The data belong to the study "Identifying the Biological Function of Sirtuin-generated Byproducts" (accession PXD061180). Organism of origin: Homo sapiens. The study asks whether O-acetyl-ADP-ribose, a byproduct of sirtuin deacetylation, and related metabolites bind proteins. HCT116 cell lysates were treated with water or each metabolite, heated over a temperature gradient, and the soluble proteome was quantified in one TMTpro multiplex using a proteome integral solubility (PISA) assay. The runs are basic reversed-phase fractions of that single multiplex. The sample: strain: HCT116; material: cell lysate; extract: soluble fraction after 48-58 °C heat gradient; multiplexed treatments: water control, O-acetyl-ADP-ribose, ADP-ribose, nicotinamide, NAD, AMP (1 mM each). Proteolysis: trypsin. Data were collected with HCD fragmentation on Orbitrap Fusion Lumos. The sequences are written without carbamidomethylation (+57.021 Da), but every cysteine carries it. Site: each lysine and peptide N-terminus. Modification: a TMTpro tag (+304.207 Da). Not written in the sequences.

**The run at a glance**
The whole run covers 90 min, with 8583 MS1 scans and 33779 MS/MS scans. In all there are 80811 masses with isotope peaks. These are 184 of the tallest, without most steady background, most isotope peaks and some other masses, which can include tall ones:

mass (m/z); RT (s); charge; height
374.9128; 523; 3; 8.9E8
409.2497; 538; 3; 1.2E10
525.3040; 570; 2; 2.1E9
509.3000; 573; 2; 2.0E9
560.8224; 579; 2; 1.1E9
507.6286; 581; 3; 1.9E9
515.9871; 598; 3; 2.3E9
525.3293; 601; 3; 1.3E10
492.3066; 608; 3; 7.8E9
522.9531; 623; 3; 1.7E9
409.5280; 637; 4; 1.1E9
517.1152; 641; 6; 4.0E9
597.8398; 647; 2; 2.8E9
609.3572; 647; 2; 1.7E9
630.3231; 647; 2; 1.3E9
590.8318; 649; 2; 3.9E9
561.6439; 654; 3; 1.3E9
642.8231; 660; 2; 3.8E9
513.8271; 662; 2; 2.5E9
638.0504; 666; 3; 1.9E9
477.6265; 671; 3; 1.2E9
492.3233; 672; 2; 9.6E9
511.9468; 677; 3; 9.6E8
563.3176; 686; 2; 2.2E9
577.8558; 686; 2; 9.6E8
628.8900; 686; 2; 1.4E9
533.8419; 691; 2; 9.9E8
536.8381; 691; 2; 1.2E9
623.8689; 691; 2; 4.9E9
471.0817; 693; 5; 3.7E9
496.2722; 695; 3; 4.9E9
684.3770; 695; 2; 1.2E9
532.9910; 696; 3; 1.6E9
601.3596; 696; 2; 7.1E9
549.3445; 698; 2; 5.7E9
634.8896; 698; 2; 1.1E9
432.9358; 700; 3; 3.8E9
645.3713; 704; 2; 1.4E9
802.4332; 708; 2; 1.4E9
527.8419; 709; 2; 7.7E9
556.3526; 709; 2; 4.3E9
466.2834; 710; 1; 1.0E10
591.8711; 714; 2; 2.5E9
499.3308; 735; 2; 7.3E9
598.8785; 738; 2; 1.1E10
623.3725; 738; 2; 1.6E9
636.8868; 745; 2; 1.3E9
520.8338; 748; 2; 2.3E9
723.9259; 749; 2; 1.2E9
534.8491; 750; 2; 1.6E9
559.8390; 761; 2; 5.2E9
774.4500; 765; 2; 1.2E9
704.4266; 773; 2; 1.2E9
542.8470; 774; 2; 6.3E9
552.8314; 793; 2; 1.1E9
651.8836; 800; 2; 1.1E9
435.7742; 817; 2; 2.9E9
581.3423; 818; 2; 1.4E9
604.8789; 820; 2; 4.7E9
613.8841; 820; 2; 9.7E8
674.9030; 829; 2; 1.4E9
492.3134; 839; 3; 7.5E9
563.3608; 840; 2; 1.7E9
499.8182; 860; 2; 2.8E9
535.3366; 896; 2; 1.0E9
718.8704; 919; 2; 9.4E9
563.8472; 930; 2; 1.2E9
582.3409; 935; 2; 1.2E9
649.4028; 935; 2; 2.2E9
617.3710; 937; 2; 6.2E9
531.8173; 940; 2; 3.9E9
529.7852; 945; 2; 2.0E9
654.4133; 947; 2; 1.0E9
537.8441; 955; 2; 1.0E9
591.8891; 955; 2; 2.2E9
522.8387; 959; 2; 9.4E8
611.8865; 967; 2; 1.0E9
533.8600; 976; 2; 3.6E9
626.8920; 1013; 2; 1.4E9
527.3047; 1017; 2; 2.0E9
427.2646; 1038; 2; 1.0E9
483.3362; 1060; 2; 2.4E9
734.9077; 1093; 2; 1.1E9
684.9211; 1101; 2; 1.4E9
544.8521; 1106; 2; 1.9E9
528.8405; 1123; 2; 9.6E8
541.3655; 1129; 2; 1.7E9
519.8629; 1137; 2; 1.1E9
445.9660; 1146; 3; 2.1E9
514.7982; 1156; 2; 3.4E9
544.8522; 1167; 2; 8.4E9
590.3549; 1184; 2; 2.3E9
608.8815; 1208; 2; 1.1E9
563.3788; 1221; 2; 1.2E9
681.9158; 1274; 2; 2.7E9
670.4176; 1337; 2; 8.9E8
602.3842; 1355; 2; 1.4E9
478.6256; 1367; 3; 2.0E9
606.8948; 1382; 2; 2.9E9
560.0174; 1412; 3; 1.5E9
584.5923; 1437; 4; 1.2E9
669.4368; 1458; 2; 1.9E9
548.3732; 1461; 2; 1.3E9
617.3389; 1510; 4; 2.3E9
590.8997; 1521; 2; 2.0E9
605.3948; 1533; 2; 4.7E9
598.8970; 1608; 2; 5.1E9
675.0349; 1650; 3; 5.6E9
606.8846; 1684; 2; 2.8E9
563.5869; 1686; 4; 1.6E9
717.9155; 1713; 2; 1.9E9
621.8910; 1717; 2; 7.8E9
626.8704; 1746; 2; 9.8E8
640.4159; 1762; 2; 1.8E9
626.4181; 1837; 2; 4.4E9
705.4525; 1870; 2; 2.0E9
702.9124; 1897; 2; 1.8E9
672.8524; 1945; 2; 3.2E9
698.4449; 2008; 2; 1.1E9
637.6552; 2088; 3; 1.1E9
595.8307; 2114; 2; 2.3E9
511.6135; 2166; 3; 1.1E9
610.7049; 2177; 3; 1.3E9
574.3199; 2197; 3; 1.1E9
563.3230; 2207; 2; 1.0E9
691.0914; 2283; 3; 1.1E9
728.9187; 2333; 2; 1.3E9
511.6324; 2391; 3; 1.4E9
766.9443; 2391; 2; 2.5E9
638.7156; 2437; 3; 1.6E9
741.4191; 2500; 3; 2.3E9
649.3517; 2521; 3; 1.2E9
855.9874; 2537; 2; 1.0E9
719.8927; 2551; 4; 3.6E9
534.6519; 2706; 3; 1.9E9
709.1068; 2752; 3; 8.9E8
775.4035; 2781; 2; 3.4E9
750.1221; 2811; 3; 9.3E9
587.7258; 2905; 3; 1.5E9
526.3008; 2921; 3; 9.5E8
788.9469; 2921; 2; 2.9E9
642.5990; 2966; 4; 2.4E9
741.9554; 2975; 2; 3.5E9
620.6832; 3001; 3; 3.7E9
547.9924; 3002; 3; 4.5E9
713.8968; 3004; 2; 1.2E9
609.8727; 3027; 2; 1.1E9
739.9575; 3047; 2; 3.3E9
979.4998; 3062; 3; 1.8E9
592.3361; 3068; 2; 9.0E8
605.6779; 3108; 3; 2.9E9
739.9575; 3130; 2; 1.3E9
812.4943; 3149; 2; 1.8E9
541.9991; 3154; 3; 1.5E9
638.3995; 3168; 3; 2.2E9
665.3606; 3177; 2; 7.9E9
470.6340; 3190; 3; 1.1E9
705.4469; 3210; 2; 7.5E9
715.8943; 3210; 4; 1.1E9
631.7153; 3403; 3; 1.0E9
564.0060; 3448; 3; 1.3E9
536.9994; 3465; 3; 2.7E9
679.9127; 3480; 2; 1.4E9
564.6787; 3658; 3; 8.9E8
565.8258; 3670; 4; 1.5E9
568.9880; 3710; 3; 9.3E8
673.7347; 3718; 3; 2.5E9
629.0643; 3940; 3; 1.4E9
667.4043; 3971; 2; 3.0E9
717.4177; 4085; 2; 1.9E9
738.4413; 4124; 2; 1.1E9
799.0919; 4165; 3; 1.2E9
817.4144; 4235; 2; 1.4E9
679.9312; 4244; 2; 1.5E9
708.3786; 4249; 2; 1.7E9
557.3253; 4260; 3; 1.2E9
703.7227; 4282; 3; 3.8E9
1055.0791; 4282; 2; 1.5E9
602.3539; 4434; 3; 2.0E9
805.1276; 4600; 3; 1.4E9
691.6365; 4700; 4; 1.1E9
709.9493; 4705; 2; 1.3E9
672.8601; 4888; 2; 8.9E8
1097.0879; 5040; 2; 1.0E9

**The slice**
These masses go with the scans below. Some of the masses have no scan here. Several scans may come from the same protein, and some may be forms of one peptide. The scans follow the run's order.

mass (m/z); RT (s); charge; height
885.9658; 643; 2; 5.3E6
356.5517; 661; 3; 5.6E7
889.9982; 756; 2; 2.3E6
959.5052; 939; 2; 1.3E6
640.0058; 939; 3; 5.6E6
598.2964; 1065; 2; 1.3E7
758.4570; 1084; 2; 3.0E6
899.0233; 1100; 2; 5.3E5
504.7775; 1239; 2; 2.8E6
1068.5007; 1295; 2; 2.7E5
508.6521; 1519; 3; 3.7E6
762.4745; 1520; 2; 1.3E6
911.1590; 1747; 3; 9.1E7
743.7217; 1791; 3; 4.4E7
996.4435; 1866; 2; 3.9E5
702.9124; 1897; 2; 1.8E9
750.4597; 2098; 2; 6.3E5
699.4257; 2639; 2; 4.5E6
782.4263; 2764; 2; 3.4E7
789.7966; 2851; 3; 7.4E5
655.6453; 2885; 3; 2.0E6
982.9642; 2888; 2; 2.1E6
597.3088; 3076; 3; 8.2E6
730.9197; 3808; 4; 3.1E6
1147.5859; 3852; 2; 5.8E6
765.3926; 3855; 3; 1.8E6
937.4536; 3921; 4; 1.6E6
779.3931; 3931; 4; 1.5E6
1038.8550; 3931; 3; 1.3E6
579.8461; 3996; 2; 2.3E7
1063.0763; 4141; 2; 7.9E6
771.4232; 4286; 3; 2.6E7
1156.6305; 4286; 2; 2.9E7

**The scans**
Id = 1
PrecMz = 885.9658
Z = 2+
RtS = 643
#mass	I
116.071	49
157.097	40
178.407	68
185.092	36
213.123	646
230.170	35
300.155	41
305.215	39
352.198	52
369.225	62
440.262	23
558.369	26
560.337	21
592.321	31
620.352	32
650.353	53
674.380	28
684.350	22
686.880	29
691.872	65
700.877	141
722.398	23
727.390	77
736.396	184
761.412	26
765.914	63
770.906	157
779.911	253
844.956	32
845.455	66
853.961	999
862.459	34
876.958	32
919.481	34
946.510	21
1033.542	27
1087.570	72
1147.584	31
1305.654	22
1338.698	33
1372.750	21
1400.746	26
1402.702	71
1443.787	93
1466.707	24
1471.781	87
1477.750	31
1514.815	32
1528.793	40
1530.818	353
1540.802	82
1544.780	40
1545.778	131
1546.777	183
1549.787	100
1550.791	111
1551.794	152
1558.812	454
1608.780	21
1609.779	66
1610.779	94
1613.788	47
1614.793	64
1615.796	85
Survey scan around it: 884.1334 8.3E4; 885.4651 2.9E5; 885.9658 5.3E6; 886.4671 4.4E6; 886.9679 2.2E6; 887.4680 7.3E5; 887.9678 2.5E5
Labelled peaks: 853.961 = prec-CH4SO²⁺, 1087.570 = b9, 1402.702 = b12, 369.225 = y3, 352.198 = y3-NH3, 305.215 = tag ion, 919.481 = b7, 862.459 = b6, 1338.698 = b12-CH4SO, 620.352 = y6-CH4SO, 876.958 = prec-H2O²⁺, 1147.584 = y12-CH4SO, 674.380 = b4, 1033.542 = y11-CH4SO, 761.412 = b5, 440.262 = y4, 684.350 = y6, 1305.654 = y14-CH4SO, 560.337 = b3, 946.510 = y10-CH4SO
Candidate: PGTNSTGPAPM(ox)APPR
Match confidence: 75%
Not ruled out: none in contention
Protein: Transcription intermediary factor 1-beta (TRIM28, Q13263), if the peptide is right

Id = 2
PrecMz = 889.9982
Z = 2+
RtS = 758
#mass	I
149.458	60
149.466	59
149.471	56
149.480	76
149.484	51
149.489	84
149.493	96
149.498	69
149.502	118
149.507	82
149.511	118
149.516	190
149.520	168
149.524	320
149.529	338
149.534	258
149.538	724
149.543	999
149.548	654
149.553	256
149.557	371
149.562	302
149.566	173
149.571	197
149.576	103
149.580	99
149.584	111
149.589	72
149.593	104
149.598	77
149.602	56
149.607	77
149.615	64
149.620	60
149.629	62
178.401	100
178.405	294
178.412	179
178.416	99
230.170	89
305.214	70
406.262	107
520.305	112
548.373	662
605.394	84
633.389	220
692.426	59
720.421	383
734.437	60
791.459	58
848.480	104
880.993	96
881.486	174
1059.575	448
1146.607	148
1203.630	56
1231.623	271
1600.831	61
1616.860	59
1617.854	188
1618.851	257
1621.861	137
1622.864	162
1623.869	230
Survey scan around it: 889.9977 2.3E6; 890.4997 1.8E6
Labelled peaks: 548.373 = y2, 1059.575 = y8, 720.421 = b4, 1231.623 = b10, 633.389 = b3, 881.486 = prec-NH3²⁺, 1146.607 = y9, 520.305 = b2, 406.262 = b1, 848.480 = y6, 880.993 = prec-H2O²⁺, 605.394 = a3, 305.214 = tag ion, 734.437 = y4, 692.426 = a4, 791.459 = y5, 1203.630 = a10
Candidate: TNLSPNGGGEPK
Match confidence: 99%
Not ruled out: none in contention
Protein: Superoxide dismutase [Mn], mitochondrial (SOD2, P04179)

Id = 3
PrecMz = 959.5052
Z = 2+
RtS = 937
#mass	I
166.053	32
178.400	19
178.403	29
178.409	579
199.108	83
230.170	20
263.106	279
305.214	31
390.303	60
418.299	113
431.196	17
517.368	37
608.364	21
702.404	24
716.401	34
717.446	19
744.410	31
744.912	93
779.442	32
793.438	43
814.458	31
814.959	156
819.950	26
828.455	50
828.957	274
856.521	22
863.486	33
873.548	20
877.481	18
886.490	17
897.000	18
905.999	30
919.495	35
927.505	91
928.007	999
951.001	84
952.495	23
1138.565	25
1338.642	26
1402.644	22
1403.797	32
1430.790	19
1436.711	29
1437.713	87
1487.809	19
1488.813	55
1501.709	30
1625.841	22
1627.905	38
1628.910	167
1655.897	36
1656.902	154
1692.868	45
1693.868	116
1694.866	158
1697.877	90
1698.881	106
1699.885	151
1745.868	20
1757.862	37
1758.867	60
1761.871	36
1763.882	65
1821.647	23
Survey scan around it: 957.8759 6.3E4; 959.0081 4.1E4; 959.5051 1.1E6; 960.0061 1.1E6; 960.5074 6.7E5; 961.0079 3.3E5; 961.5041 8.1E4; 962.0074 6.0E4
Labelled peaks: 263.106 = y2, 418.299 = b1, 927.505 = prec-CH4SO²⁺, 199.108 = y2-CH4SO, 390.303 = a1, 828.455 = b14²⁺, 1627.905 = a14, 517.368 = b2, 1655.897 = b14, 166.053 = y1, 744.410 = b12²⁺, 305.214 = tag ion, 1436.711 = y15-CH4SO, 856.521 = b5-NH3, 873.548 = b5, 1430.790 = b11, 717.446 = b4, 1487.809 = b12, 431.196 = y4
Candidate: IVAERPGTNSTGPAPM(ox)
Match confidence: 95%
Not ruled out: none in contention
Protein: Transcription intermediary factor 1-beta (TRIM28, Q13263)

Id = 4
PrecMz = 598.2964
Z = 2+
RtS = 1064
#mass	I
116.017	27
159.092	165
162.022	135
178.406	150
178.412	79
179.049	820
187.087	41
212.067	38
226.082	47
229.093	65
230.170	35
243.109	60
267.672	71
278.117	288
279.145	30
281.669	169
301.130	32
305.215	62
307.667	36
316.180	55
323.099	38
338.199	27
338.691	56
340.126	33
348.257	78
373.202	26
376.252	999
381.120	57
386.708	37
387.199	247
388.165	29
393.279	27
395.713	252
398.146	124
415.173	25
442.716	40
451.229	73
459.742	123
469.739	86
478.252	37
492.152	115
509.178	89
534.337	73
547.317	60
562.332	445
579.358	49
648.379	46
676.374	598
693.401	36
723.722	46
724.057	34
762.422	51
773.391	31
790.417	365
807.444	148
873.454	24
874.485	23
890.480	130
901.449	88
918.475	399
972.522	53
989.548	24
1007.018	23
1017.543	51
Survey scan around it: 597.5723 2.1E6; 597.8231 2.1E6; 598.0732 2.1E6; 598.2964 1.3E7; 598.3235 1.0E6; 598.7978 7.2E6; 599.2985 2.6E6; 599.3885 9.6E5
Labelled peaks: 376.252 = b1, 179.049 = y1, 676.374 = b3, 562.332 = b2, 918.475 = b5, 790.417 = b4, 278.117 = y2, 159.092 = immonium W, 890.480 = a5, 901.449 = b5-NH3, 348.257 = a1, 534.337 = a2, 229.093 = NN internal, 305.215 = tag ion, 243.109 = NQ internal, 762.422 = a4, 1017.543 = b6, 648.379 = a3, 301.130 = WN internal, 773.391 = b4-NH3, 388.165 = y3-H2O, 415.173 = WNN internal, 989.548 = a6
Candidate: AWNNQVC
Match confidence: 99%
Not ruled out: none in contention
Protein: Host cell factor 1 (HCFC1, P51610)

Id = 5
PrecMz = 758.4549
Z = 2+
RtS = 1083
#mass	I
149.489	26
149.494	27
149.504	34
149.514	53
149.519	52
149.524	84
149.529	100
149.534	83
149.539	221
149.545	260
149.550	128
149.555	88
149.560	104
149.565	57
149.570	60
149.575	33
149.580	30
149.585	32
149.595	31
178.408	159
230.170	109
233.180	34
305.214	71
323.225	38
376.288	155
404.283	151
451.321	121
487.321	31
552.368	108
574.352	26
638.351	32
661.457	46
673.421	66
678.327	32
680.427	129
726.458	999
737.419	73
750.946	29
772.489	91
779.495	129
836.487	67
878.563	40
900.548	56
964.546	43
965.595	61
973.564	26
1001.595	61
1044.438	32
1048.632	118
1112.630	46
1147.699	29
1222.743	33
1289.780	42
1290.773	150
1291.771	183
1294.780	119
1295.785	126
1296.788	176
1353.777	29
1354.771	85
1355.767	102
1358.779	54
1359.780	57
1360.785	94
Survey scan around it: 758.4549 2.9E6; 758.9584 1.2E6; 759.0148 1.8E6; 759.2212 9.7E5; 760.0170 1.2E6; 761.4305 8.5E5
Labelled peaks: 726.458 = prec-CH4SO²⁺, 376.288 = a1, 404.283 = b1, 680.427 = y3, 779.495 = y4, 451.321 = y1, 1048.632 = y7-CH4SO, 552.368 = y2, 772.489 = b5-CH4SO, 737.419 = b4, 305.214 = tag ion, 836.487 = b5, 673.421 = b4-CH4SO, 1001.595 = b7-CH4SO, 965.595 = y6, 900.548 = b6-CH4SO, 1112.630 = y7, 964.546 = b6, 878.563 = y5, 638.351 = b3, 487.321 = b2-CH4SO, 574.352 = b3-CH4SO
Candidate: VM(ox)SVVQTK
Match confidence: 99%
Not ruled out: none in contention
Protein: Host cell factor 1 (HCFC1, P51610)

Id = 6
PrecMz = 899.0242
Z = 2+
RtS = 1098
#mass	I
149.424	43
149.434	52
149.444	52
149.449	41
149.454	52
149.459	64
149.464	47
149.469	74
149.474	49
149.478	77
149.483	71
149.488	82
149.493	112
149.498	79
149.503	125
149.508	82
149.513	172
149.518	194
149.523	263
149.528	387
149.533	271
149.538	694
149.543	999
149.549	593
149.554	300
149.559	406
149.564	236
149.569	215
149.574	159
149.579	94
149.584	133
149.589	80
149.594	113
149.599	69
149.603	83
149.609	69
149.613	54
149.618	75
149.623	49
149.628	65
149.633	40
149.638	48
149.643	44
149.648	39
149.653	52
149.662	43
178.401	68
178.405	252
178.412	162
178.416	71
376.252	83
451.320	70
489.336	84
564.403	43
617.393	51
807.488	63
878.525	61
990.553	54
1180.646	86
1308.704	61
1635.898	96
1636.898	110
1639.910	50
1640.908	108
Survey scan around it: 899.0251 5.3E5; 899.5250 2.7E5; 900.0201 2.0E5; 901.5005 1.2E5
Labelled peaks: 1180.646 = y9, 489.336 = b2, 376.252 = b1, 451.320 = y1, 807.488 = y5, 878.525 = y6, 1308.704 = y10, 990.553 = b7, 617.393 = b3, 564.403 = y2
Candidate: AIQSSQAGGELK
Match confidence: 80%
Not ruled out: none in contention
Protein: Host cell factor 1 (HCFC1, P51610), if the peptide is right

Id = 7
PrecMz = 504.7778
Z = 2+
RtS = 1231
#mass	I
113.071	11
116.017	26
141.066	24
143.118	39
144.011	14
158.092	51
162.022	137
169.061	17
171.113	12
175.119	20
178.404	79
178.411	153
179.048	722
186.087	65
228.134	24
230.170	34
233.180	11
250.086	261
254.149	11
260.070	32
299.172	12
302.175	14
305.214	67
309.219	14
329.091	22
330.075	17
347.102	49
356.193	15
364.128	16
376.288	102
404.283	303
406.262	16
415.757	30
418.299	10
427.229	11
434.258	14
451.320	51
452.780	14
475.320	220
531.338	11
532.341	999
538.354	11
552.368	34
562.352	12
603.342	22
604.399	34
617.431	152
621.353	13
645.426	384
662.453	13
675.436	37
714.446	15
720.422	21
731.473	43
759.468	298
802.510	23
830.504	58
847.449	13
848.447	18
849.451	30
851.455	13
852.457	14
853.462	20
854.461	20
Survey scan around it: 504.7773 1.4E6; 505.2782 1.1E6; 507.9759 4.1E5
Labelled peaks: 532.341 = b3, 179.048 = y1, 645.426 = b4, 404.283 = b1, 759.468 = b5, 250.086 = y2, 475.320 = b2, 617.431 = a4, 376.288 = a1, 305.214 = tag ion, 186.087 = NA internal, 830.504 = b6, 158.092 = NA-CO internal, 347.102 = y3-NH3, 731.473 = a5, 143.118 = GI-CO internal, 228.134 = IN internal, 802.510 = a6, 364.128 = y3, 356.193 = AGIN internal, 299.172 = INA internal, 171.113 = GI internal
Candidate: VAGINAC
Match confidence: 99%
Not ruled out: none in contention
Protein: Host cell factor 1 (HCFC1, P51610)

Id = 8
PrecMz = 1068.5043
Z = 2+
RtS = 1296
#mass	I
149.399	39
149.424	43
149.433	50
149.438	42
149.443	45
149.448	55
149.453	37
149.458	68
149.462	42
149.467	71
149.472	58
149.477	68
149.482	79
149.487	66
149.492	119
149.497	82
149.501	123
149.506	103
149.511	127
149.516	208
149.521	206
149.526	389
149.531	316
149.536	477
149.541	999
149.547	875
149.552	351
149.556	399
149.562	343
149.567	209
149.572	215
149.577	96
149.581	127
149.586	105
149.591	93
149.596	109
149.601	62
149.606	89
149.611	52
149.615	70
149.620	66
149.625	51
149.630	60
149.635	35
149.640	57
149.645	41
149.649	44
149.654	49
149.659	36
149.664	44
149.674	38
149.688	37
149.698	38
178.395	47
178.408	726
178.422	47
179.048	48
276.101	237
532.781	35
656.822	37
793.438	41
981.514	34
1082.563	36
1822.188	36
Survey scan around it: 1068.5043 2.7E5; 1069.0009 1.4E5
Labelled peaks: 276.101 = y2, 179.048 = y1, 793.438 = b5, 1082.563 = b8, 981.514 = b7
Candidate: QTSATSTTM(ox)TVMATGAPC
Match confidence: 25%
Not ruled out: QTSATSTTMTVM(ox)ATGAPC [5%]
Protein: Host cell factor 1 (HCFC1, P51610), if the peptide is right

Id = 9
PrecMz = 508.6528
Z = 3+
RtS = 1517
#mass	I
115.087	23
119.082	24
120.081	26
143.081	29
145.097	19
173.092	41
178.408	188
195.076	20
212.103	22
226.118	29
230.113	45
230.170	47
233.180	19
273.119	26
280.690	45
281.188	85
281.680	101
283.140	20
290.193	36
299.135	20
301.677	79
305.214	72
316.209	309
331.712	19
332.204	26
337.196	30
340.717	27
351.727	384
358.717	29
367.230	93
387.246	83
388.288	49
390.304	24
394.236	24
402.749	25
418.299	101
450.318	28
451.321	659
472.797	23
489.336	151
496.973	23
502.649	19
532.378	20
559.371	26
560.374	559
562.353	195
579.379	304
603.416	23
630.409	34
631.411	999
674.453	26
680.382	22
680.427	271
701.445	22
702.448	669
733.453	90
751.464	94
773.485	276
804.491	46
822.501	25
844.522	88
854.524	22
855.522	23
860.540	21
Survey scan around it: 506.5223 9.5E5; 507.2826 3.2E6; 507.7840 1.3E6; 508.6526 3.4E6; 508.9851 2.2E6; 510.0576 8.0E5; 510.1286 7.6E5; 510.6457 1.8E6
Labelled peaks: 631.411 = b4, 702.448 = b5, 451.321 = y1, 560.374 = b3, 579.379 = y2, 773.485 = b6, 680.427 = y3, 562.353 = y2-NH3, 489.336 = b2, 281.680 = y2-NH3²⁺, 418.299 = b1, 751.464 = y4, 367.230 = y4-H2O²⁺, 733.453 = y4-H2O, 844.522 = b7, 305.214 = tag ion, 804.491 = y5-H2O, 230.113 = TQ internal, 173.092 = AT internal, 290.193 = y2²⁺, 143.081 = AA internal, 340.717 = y3²⁺, 332.204 = y3-NH3²⁺, 674.453 = a5, 822.501 = y5, 402.749 = y5-H2O²⁺, 390.304 = a1, 115.087 = AA-CO internal, 603.416 = a4, 212.103 = TQ-H2O internal, 532.378 = a3, 145.097 = AT-CO internal, 331.712 = y3-H2O²⁺, 502.649 = prec-H2O³⁺
Candidate: LAAAAAATQK
Match confidence: 99%
Not ruled out: none in contention
Protein: Host cell factor 1 (HCFC1, P51610)

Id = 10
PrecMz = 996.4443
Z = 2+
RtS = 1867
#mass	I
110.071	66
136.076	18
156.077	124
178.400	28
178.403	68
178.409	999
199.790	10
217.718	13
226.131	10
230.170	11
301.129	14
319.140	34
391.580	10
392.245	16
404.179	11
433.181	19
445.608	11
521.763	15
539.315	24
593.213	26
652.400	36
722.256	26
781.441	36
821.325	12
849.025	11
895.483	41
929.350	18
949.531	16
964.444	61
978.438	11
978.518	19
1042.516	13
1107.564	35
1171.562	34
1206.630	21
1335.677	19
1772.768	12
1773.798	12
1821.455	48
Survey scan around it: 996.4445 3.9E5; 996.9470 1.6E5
Labelled peaks: none
Candidate: no peptide assigned

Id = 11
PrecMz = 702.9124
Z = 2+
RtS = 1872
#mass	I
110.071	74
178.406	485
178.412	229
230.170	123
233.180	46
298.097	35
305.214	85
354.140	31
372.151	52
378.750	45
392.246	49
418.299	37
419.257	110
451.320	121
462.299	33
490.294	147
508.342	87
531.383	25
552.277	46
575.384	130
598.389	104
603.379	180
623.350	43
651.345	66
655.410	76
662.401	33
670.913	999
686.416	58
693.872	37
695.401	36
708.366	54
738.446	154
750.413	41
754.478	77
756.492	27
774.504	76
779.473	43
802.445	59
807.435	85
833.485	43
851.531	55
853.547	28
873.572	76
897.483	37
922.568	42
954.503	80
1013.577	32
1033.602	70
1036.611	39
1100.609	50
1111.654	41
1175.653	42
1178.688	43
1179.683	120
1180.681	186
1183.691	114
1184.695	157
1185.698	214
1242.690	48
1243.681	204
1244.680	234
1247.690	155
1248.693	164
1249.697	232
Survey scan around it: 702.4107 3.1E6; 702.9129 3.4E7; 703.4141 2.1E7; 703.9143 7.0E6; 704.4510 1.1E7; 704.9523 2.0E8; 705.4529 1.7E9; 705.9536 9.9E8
Labelled peaks: 670.913 = prec-CH4SO²⁺, 603.379 = b3, 738.446 = y4-CH4SO, 490.294 = b2, 575.384 = a3, 451.320 = y1, 419.257 = b1, 508.342 = y2, 305.214 = tag ion, 954.503 = b6, 655.410 = y3, 802.445 = y4, 686.416 = b4-CH4SO, 851.531 = y5-CH4SO, 833.485 = b5-CH4SO, 922.568 = y6-CH4SO, 750.413 = b4, 897.483 = b5, 462.299 = a2
Candidate: NAIM(ox)FGK
Match confidence: 99%
Not ruled out: none in contention
Protein: FACT complex subunit SPT16 (SUPT16H, Q9Y5B9)

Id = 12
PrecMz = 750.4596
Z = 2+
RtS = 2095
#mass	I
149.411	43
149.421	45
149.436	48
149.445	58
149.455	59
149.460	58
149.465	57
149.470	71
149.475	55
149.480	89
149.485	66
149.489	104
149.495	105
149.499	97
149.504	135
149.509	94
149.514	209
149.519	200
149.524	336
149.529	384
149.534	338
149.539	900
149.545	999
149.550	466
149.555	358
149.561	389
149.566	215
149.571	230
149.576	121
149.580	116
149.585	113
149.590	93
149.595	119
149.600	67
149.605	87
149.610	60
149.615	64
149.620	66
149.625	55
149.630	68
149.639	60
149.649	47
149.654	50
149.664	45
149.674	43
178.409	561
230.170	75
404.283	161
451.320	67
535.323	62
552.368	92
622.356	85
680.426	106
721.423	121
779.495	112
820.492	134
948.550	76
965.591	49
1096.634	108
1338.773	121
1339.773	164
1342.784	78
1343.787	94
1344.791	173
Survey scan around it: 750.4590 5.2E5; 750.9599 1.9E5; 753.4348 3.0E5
Compared with scan 5, the neutral mass is about 15.99 Da lighter. Shared peaks include that scan's b1, y1, y2, y3, y4 and y6. Moved by the same mass: scan 5's b3 to 622.356, b4 to 721.423, b5 to 820.492, b6 to 948.550, y7 to 1096.634.
Labelled peaks: 404.283 = b1, 820.492 = b5, 721.423 = b4, 779.495 = y4, 1096.634 = y7, 680.426 = y3, 552.368 = y2, 622.356 = b3, 948.550 = b6, 451.320 = y1, 535.323 = b2, 965.591 = y6
Candidate: VMSVVQTK
Match confidence: 90%
Not ruled out: none in contention
Protein: Host cell factor 1 (HCFC1, P51610)

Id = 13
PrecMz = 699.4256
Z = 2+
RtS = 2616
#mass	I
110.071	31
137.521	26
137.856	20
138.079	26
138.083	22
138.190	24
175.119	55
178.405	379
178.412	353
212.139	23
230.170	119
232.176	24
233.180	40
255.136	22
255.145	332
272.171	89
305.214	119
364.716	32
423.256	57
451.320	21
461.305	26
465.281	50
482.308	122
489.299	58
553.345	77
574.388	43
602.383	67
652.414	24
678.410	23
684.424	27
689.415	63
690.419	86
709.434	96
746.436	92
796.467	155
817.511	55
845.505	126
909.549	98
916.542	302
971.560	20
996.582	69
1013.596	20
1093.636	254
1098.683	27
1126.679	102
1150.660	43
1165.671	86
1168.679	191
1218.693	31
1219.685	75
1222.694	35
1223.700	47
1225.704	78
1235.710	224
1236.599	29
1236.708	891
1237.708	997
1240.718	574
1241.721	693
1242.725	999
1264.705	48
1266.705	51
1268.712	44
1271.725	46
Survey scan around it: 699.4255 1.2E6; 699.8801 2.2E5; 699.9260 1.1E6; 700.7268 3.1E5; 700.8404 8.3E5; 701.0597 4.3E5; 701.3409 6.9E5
Labelled peaks: 255.145 = y2-NH3, 916.542 = b7, 796.467 = y8, 845.505 = b6, 482.308 = y4, 305.214 = tag ion, 1126.679 = b9, 909.549 = y9, 709.434 = y7, 746.436 = b5, 272.171 = y2, 690.419 = prec-H2O²⁺, 553.345 = y5, 996.582 = y10, 602.383 = b3, 689.415 = b4, 489.299 = b2, 175.119 = y1, 817.511 = a6, 465.281 = y4-NH3, 574.388 = a3, 1098.683 = a9, 461.305 = a2, 652.414 = y6, 1013.596 = b8
Candidate: PSLSGVAPLPR
Match confidence: 99%
Not ruled out: none in contention
Protein: Host cell factor 1 (HCFC1, P51610)

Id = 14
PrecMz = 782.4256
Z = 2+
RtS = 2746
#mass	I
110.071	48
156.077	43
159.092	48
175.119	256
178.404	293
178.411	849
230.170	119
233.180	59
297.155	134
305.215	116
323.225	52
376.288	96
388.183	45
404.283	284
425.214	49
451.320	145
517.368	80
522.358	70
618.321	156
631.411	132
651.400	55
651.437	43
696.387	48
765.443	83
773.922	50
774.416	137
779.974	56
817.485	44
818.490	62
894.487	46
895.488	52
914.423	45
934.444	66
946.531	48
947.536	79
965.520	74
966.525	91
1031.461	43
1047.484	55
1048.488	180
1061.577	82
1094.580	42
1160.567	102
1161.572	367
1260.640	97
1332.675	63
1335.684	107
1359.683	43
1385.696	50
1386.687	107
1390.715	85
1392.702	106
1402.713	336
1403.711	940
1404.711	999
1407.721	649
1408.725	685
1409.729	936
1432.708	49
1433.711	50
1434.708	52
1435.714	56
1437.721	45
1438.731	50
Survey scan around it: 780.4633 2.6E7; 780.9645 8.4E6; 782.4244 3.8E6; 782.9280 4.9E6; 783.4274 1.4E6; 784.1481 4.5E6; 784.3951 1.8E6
Labelled peaks: 404.283 = b1, 175.119 = y1, 618.321 = y5, 631.411 = b3, 305.215 = tag ion, 1160.567 = y9, 376.288 = a1, 517.368 = b2, 1047.484 = y8, 946.531 = b5, 159.092 = immonium W, 388.183 = y3-NH3, 817.485 = b4
Candidate: VINWENVTER
Match confidence: 85%
Not ruled out: none in contention
Protein: Superoxide dismutase [Mn], mitochondrial (SOD2, P04179)

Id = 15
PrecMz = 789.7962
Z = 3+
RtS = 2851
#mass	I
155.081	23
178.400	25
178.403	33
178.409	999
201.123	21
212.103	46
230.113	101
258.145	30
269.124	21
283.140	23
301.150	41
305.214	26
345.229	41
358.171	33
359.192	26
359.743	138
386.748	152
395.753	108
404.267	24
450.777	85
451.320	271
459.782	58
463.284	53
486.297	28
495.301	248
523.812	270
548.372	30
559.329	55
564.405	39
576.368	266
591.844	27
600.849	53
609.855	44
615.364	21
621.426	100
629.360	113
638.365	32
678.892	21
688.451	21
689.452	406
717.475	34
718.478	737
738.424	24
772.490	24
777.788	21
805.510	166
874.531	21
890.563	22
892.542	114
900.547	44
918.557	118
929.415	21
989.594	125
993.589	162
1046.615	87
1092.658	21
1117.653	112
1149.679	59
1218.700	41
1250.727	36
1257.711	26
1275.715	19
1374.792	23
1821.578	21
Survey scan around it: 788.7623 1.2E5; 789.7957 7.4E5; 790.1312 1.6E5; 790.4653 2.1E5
Labelled peaks: 718.478 = y4, 689.452 = b4, 451.320 = y1, 576.368 = b3, 805.510 = y5, 993.589 = y7, 359.743 = y4²⁺, 989.594 = b7, 918.557 = b6, 892.542 = y6, 1117.653 = b9, 230.113 = TQ internal, 621.426 = y3, 1046.615 = b8, 1149.679 = y9, 463.284 = b2, 212.103 = TQ-H2O internal, 900.547 = b6-H2O, 301.150 = TQA internal, 1218.700 = b10, 564.405 = y2, 1250.727 = y10, 358.171 = TQAG internal, 258.145 = TGV internal, 548.372 = a3, 305.214 = tag ion, 359.192 = TGVT internal, 1257.711 = b11-H2O, 772.490 = b5-H2O, 283.140 = TQA-H2O internal, 1374.792 = b12, 155.081 = PG internal, 890.563 = a6, 1092.658 = y8, 874.531 = y6-H2O, 201.123 = VT internal, 1275.715 = b11
Candidate: SAIITQAGATGVTSSPGIK
Match confidence: 99%
Not ruled out: none in contention
Protein: Host cell factor 1 (HCFC1, P51610)

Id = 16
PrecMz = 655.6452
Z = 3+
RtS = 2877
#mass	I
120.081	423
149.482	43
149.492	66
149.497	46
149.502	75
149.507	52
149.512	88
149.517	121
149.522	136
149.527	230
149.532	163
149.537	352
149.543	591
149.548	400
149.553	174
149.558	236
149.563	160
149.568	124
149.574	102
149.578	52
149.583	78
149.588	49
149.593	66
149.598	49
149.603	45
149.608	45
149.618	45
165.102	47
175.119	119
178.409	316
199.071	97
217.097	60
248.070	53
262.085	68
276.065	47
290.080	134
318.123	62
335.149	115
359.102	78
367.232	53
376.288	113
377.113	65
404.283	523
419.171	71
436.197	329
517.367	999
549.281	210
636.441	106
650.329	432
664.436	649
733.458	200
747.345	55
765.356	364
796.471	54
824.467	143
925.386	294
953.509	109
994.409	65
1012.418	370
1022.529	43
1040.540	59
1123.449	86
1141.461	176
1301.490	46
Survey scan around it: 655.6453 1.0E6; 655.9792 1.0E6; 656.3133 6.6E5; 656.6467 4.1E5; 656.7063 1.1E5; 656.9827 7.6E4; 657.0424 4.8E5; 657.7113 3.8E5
Labelled peaks: 517.367 = b2, 664.436 = b3, 404.283 = b1, 650.329 = y5, 120.081 = immonium F, 1012.418 = y8, 765.356 = y6, 436.197 = y3, 925.386 = y7, 549.281 = y4, 1141.461 = y9, 824.467 = b4, 290.080 = CE internal, 175.119 = y1, 335.149 = y2, 376.288 = a1, 953.509 = b5, 636.441 = a3, 1123.449 = y9-H2O, 359.102 = CES-H2O internal, 419.171 = y3-NH3, 262.085 = TC internal, 377.113 = CES internal, 994.409 = y8-H2O, 318.123 = y2-NH3, 1040.540 = b6, 747.345 = y6-H2O, 796.471 = a4, 248.070 = SC internal, 276.065 = CD internal, 1301.490 = y10, 1022.529 = b6-H2O
Candidate: VLFCESCDTLTCR
Match confidence: 99%
Not ruled out: none in contention
Protein: Transcription intermediary factor 1-beta (TRIM28, Q13263)

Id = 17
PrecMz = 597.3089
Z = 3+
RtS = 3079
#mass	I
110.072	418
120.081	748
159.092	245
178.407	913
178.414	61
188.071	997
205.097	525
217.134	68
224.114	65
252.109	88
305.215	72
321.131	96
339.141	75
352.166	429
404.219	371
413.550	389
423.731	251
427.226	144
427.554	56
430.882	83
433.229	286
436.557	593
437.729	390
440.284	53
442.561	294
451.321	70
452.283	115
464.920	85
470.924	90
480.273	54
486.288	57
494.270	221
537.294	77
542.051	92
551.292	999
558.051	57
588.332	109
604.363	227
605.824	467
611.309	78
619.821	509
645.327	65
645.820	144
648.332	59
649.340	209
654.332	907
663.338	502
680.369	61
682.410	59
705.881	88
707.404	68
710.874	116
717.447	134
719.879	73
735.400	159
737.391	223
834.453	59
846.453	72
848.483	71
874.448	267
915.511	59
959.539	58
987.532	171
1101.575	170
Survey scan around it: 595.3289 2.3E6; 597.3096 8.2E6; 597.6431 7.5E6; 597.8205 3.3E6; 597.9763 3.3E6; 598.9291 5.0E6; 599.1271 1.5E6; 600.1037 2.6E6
Labelled peaks: 551.292 = b8²⁺, 654.332 = b10-H2O²⁺, 120.081 = immonium F, 205.097 = y1, 619.821 = b9²⁺, 663.338 = b10²⁺, 352.166 = y2, 110.072 = immonium H, 437.729 = b6²⁺, 874.448 = b6, 159.092 = immonium W, 737.391 = b5, 494.270 = b7²⁺, 987.532 = b7, 1101.575 = b8, 710.874 = b11-H2O²⁺, 452.283 = b1, 321.131 = NHS-H2O internal, 252.109 = NH internal, 611.309 = b9-NH3²⁺, 339.141 = NHS internal, 719.879 = b11²⁺, 305.215 = tag ion, 846.453 = a6, 224.114 = NH-CO internal, 680.369 = b4, 959.539 = a7
Candidate: FNGGGHINHSIFW
Match confidence: 99%
Not ruled out: none in contention
Protein: Superoxide dismutase [Mn], mitochondrial (SOD2, P04179)

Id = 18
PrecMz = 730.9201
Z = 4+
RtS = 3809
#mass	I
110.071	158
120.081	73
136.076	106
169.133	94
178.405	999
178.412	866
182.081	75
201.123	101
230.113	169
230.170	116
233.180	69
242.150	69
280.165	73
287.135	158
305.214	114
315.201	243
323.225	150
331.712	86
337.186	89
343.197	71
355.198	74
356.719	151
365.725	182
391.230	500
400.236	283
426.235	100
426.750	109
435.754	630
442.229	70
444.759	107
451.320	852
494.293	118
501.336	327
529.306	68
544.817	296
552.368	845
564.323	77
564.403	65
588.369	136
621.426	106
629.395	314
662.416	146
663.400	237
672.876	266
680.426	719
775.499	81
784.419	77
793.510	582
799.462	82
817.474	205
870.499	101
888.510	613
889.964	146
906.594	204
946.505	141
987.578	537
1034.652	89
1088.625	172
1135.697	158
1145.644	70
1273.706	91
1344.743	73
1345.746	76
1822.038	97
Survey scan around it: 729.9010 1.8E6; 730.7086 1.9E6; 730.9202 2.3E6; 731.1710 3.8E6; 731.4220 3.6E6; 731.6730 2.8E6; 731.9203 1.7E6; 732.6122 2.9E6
Labelled peaks: 451.320 = y1, 552.368 = y2, 680.426 = y3, 888.510 = b6, 793.510 = y4, 987.578 = b7, 501.336 = b2, 629.395 = b3, 663.400 = y3-NH3, 817.474 = b5, 906.594 = y5, 1088.625 = b8, 230.113 = QT internal, 1135.697 = y7, 287.135 = TGQ internal, 662.416 = y3-H2O, 305.214 = tag ion, 870.499 = b6-H2O, 201.123 = VT internal, 426.235 = PVTQ internal, 1273.706 = b10, 1034.652 = y6, 331.712 = y3-H2O²⁺, 799.462 = b5-H2O, 775.499 = y4-H2O, 1345.746 = b11 M+1, 355.198 = TGPV internal, 1344.743 = b11, 343.197 = TQI internal, 1145.644 = b9, 242.150 = QI internal
Candidate: PVQTSAVTGQASTGPVTQIIQTK
Match confidence: 99%
Not ruled out: none in contention
Protein: Host cell factor 1 (HCFC1, P51610)

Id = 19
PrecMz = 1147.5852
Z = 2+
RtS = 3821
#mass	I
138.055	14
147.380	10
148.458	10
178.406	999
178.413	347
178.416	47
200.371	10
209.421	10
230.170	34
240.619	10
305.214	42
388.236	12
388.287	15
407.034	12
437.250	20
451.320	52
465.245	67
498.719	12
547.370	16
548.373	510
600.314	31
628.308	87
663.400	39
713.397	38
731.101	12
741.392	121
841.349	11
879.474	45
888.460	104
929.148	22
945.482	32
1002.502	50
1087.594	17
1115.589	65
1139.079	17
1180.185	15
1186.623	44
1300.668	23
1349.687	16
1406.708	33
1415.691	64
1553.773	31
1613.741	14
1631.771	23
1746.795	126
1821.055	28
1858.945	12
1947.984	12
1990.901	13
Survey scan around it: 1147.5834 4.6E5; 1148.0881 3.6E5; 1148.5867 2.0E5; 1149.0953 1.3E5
Labelled peaks: 548.373 = y2, 1746.795 = b13, 741.392 = b3, 888.460 = b4, 628.308 = b2, 465.245 = b1, 1115.589 = b7, 1415.691 = b10, 451.320 = y1, 1002.502 = b6, 879.474 = y5, 1186.623 = b8, 305.214 = tag ion, 663.400 = y3, 713.397 = a3, 1406.708 = y11, 945.482 = b5, 600.314 = a2, 1553.773 = y12, 1631.771 = b12, 1300.668 = b9, 437.250 = a1, 1087.594 = a7, 1139.079 = prec-NH3²⁺, 1349.687 = y10
Candidate: CYLFGGLANDSEDPK
Match confidence: 99%
Not ruled out: none in contention
Protein: Host cell factor 1 (HCFC1, P51610)

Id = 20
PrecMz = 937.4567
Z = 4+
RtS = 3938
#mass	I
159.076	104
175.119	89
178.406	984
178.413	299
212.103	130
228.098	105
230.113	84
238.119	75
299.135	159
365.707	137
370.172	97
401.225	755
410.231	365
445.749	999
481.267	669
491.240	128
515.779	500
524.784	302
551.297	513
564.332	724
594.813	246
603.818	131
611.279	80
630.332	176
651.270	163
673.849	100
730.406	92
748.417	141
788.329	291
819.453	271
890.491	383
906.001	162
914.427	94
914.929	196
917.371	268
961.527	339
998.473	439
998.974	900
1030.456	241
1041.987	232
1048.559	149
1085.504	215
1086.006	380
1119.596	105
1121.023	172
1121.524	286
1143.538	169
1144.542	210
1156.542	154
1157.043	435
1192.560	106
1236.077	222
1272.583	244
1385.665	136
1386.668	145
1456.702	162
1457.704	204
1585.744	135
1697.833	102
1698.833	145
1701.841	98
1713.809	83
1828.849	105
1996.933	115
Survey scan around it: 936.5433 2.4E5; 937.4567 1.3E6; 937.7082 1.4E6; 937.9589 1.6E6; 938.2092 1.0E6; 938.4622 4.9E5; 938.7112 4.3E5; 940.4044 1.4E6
Labelled peaks: 998.974 = y19²⁺ M+1, 564.332 = b3, 998.473 = y19²⁺, 890.491 = b7, 1086.006 = y21²⁺ M+1, 961.527 = b8, 788.329 = y6, 1121.524 = y22²⁺ M+1, 819.453 = b6, 917.371 = y7, 1272.583 = y10, 1030.456 = y8, 1041.987 = y20²⁺, 1085.504 = y21²⁺, 1144.542 = y9 M+1, 1457.704 = y12 M+1, 914.929 = y17²⁺ M+1, 1121.023 = y22²⁺, 1143.538 = y9, 651.270 = y5, 1456.702 = y12, 1156.542 = y23²⁺, 1048.559 = b9, 1386.668 = y11 M+1, 748.417 = b5, 1385.665 = y11, 1585.744 = y13, 212.103 = SAA-H2O internal, 491.240 = y4, 1119.596 = b10, 1697.833 = b35-H2O²⁺, 914.427 = y17²⁺, 730.406 = b5-H2O, 175.119 = y1, 230.113 = SAA internal, 1713.809 = y15
Candidate: STAPSAAASASASAAASSPAGGGAEALELLEHCGVCR
Match confidence: 99%
Not ruled out: none in contention
Protein: Transcription intermediary factor 1-beta (TRIM28, Q13263)

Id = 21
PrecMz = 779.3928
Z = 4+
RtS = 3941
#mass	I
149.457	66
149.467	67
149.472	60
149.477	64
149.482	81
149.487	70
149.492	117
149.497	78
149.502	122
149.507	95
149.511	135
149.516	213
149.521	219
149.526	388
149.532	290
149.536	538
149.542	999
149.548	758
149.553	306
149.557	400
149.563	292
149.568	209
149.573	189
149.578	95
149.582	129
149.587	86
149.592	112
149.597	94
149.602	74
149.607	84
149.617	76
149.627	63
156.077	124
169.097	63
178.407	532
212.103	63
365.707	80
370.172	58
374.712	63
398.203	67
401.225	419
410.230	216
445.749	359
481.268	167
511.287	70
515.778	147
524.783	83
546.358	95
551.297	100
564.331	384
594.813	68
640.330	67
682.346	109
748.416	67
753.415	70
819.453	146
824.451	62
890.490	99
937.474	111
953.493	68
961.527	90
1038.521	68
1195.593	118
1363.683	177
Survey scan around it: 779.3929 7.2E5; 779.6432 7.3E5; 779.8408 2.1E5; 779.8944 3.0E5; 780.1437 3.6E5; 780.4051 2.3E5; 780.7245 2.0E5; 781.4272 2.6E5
Compared with scan 20, this peptide measures about 632.26 Da lighter. The peaks in common include that scan's b3, b5, b6, b7 and b8. Moved by the same mass: scan 20's y6 to 156.077 (y1 here), y8 to 398.203 (y3 here), y9 to 511.287 (y4 here), y10 to 640.330 (y5 here), y11 to 753.415 (y6 here).
Labelled peaks: 564.331 = b3, 1363.683 = y14, 819.453 = b6, 156.077 = y1, 1195.593 = y12, 682.346 = y14²⁺, 890.490 = b7, 961.527 = b8, 511.287 = y4, 753.415 = y6, 953.493 = y8, 748.416 = b5, 640.330 = y5, 398.203 = y3, 824.451 = y7
Candidate: STAPSAAASASASAAASSPAGGGAEALELLEH
Match confidence: 90%
Not ruled out: none in contention
Protein: Transcription intermediary factor 1-beta (TRIM28, Q13263)

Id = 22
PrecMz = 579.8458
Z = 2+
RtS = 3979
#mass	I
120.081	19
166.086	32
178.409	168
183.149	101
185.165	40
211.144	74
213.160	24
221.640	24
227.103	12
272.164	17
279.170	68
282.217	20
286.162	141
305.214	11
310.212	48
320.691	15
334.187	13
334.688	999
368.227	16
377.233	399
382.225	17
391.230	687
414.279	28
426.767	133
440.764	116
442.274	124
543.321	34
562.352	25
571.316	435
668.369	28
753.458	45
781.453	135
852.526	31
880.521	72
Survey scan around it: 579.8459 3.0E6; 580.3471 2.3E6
Labelled peaks: 391.230 = b4²⁺, 571.316 = b2, 781.453 = b4, 442.274 = b1, 440.764 = b5²⁺, 183.149 = PL-CO internal, 211.144 = PL internal, 880.521 = b5, 279.170 = y2, 310.212 = PLV internal, 753.458 = a4, 185.165 = LV-CO internal, 543.321 = a2, 166.086 = y1, 852.526 = a5, 414.279 = a1, 668.369 = b3, 213.160 = LV internal, 120.081 = immonium F, 382.225 = b4-H2O²⁺, 227.103 = EP internal, 305.214 = tag ion
Candidate: HEPLVLF
Match confidence: 99%
Not ruled out: none in contention
Protein: Transcription intermediary factor 1-beta (TRIM28, Q13263)

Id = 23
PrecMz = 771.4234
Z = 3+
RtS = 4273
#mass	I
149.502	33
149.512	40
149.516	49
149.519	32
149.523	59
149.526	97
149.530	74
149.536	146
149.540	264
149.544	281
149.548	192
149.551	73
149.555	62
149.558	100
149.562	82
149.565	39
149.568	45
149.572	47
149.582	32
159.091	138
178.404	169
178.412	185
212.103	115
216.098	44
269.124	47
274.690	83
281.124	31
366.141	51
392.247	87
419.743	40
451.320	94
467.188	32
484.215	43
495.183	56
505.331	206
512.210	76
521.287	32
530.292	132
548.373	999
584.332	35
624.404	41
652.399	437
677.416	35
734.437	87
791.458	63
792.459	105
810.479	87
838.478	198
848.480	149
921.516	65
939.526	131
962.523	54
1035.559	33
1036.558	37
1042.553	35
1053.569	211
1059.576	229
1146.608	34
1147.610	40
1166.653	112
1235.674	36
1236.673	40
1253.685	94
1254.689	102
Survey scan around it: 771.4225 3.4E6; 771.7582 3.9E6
Against scan 2, the neutral mass is about 533.27 Da heavier. The peaks in common include that scan's y2, y4, y5, y6, y8 and y9. Moved by the same mass: scan 2's b1 to 939.526 (b5 here), b2 to 1053.569 (b6 here), b3 to 1166.653 (b7 here), b4 to 1253.685 (b8 here).
Labelled peaks: 548.373 = y2, 652.399 = b3, 1059.576 = y8, 1053.569 = b6, 505.331 = b2, 838.478 = b4, 848.480 = y6, 159.091 = immonium W, 530.292 = y8²⁺, 939.526 = b5, 212.103 = PN internal, 1166.653 = b7, 1254.689 = b8 M+1, 1253.685 = b8, 451.320 = y1, 734.437 = y4, 810.479 = a4, 392.247 = b1, 274.690 = y2²⁺, 512.210 = PNGGGE internal, 921.516 = b5-H2O, 791.458 = y5, 962.523 = y7, 269.124 = PNG internal, 216.098 = TN internal, 624.404 = a3, 1147.610 = y9 M+1, 1236.673 = b8-H2O M+1, 1036.558 = b6-H2O M+1, 1235.674 = b8-H2O, 677.416 = y3, 1042.553 = y8-NH3, 1146.608 = y9, 1035.559 = b6-H2O, 521.287 = y8-H2O²⁺
Candidate: SIFWTNLSPNGGGEPK
Match confidence: 99%
Not ruled out: none in contention
Protein: Superoxide dismutase [Mn], mitochondrial (SOD2, P04179)

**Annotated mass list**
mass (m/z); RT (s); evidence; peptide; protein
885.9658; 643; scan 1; PGTNSTGPAPM(ox)APPR (uncertain); TRIM28, if the peptide is right
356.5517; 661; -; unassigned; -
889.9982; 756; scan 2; TNLSPNGGGEPK; SOD2
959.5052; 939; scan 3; IVAERPGTNSTGPAPM(ox); TRIM28
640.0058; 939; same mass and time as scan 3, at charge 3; IVAERPGTNSTGPAPM(ox); TRIM28
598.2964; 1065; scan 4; AWNNQVC; HCFC1
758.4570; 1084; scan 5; VM(ox)SVVQTK; HCFC1
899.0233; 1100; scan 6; AIQSSQAGGELK (uncertain); HCFC1, if the peptide is right
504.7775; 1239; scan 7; VAGINAC; HCFC1
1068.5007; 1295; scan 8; QTSATSTTM(ox)TVMATGAPC (only a guess); HCFC1, if the peptide is right
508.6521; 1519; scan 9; LAAAAAATQK; HCFC1
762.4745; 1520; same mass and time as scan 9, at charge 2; LAAAAAATQK; HCFC1
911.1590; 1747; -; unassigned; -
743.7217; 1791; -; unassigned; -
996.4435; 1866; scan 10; unassigned; -
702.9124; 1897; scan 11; NAIM(ox)FGK; SUPT16H
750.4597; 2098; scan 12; VMSVVQTK; HCFC1
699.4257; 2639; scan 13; PSLSGVAPLPR; HCFC1
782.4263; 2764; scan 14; VINWENVTER; SOD2
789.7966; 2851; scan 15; SAIITQAGATGVTSSPGIK; HCFC1
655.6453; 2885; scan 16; VLFCESCDTLTCR; TRIM28
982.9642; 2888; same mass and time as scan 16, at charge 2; VLFCESCDTLTCR; TRIM28
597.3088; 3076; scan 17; FNGGGHINHSIFW; SOD2
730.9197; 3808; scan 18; PVQTSAVTGQASTGPVTQIIQTK; HCFC1
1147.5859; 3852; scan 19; CYLFGGLANDSEDPK; HCFC1
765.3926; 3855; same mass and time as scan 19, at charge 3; CYLFGGLANDSEDPK; HCFC1
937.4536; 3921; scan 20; STAPSAAASASASAAASSPAGGGAEALELLEHCGVCR; TRIM28
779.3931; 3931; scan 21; STAPSAAASASASAAASSPAGGGAEALELLEH; TRIM28
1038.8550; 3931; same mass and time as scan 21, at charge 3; STAPSAAASASASAAASSPAGGGAEALELLEH; TRIM28
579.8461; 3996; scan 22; HEPLVLF; TRIM28
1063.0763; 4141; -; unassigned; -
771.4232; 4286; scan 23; SIFWTNLSPNGGGEPK; SOD2
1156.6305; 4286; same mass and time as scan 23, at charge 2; SIFWTNLSPNGGGEPK; SOD2

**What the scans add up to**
- Scans 2, 14, 17 and 23: 4 peptides of Superoxide dismutase [Mn], mitochondrial (SOD2, P04179). These scans cover residues 90-114 and 207-216 of its 222 residues.
- Scans 3, 16, 20, 21 and 22: 5 peptides of Transcription intermediary factor 1-beta (TRIM28, Q13263). These scans cover residues 33-69, 214-230 and 408-423 of its 835 residues. Scan 1 may belong here too.
- Scans 4, 5, 7, 9, 12, 13, 15, 18 and 19: 8 peptides of Host cell factor 1 (HCFC1, P51610). These scans cover residues 149-163, 245-255, 346-352, 549-558, 683-713, 775-793 and 1866-1872 of its 2035 residues. Scans 6 and 8 may belong here too.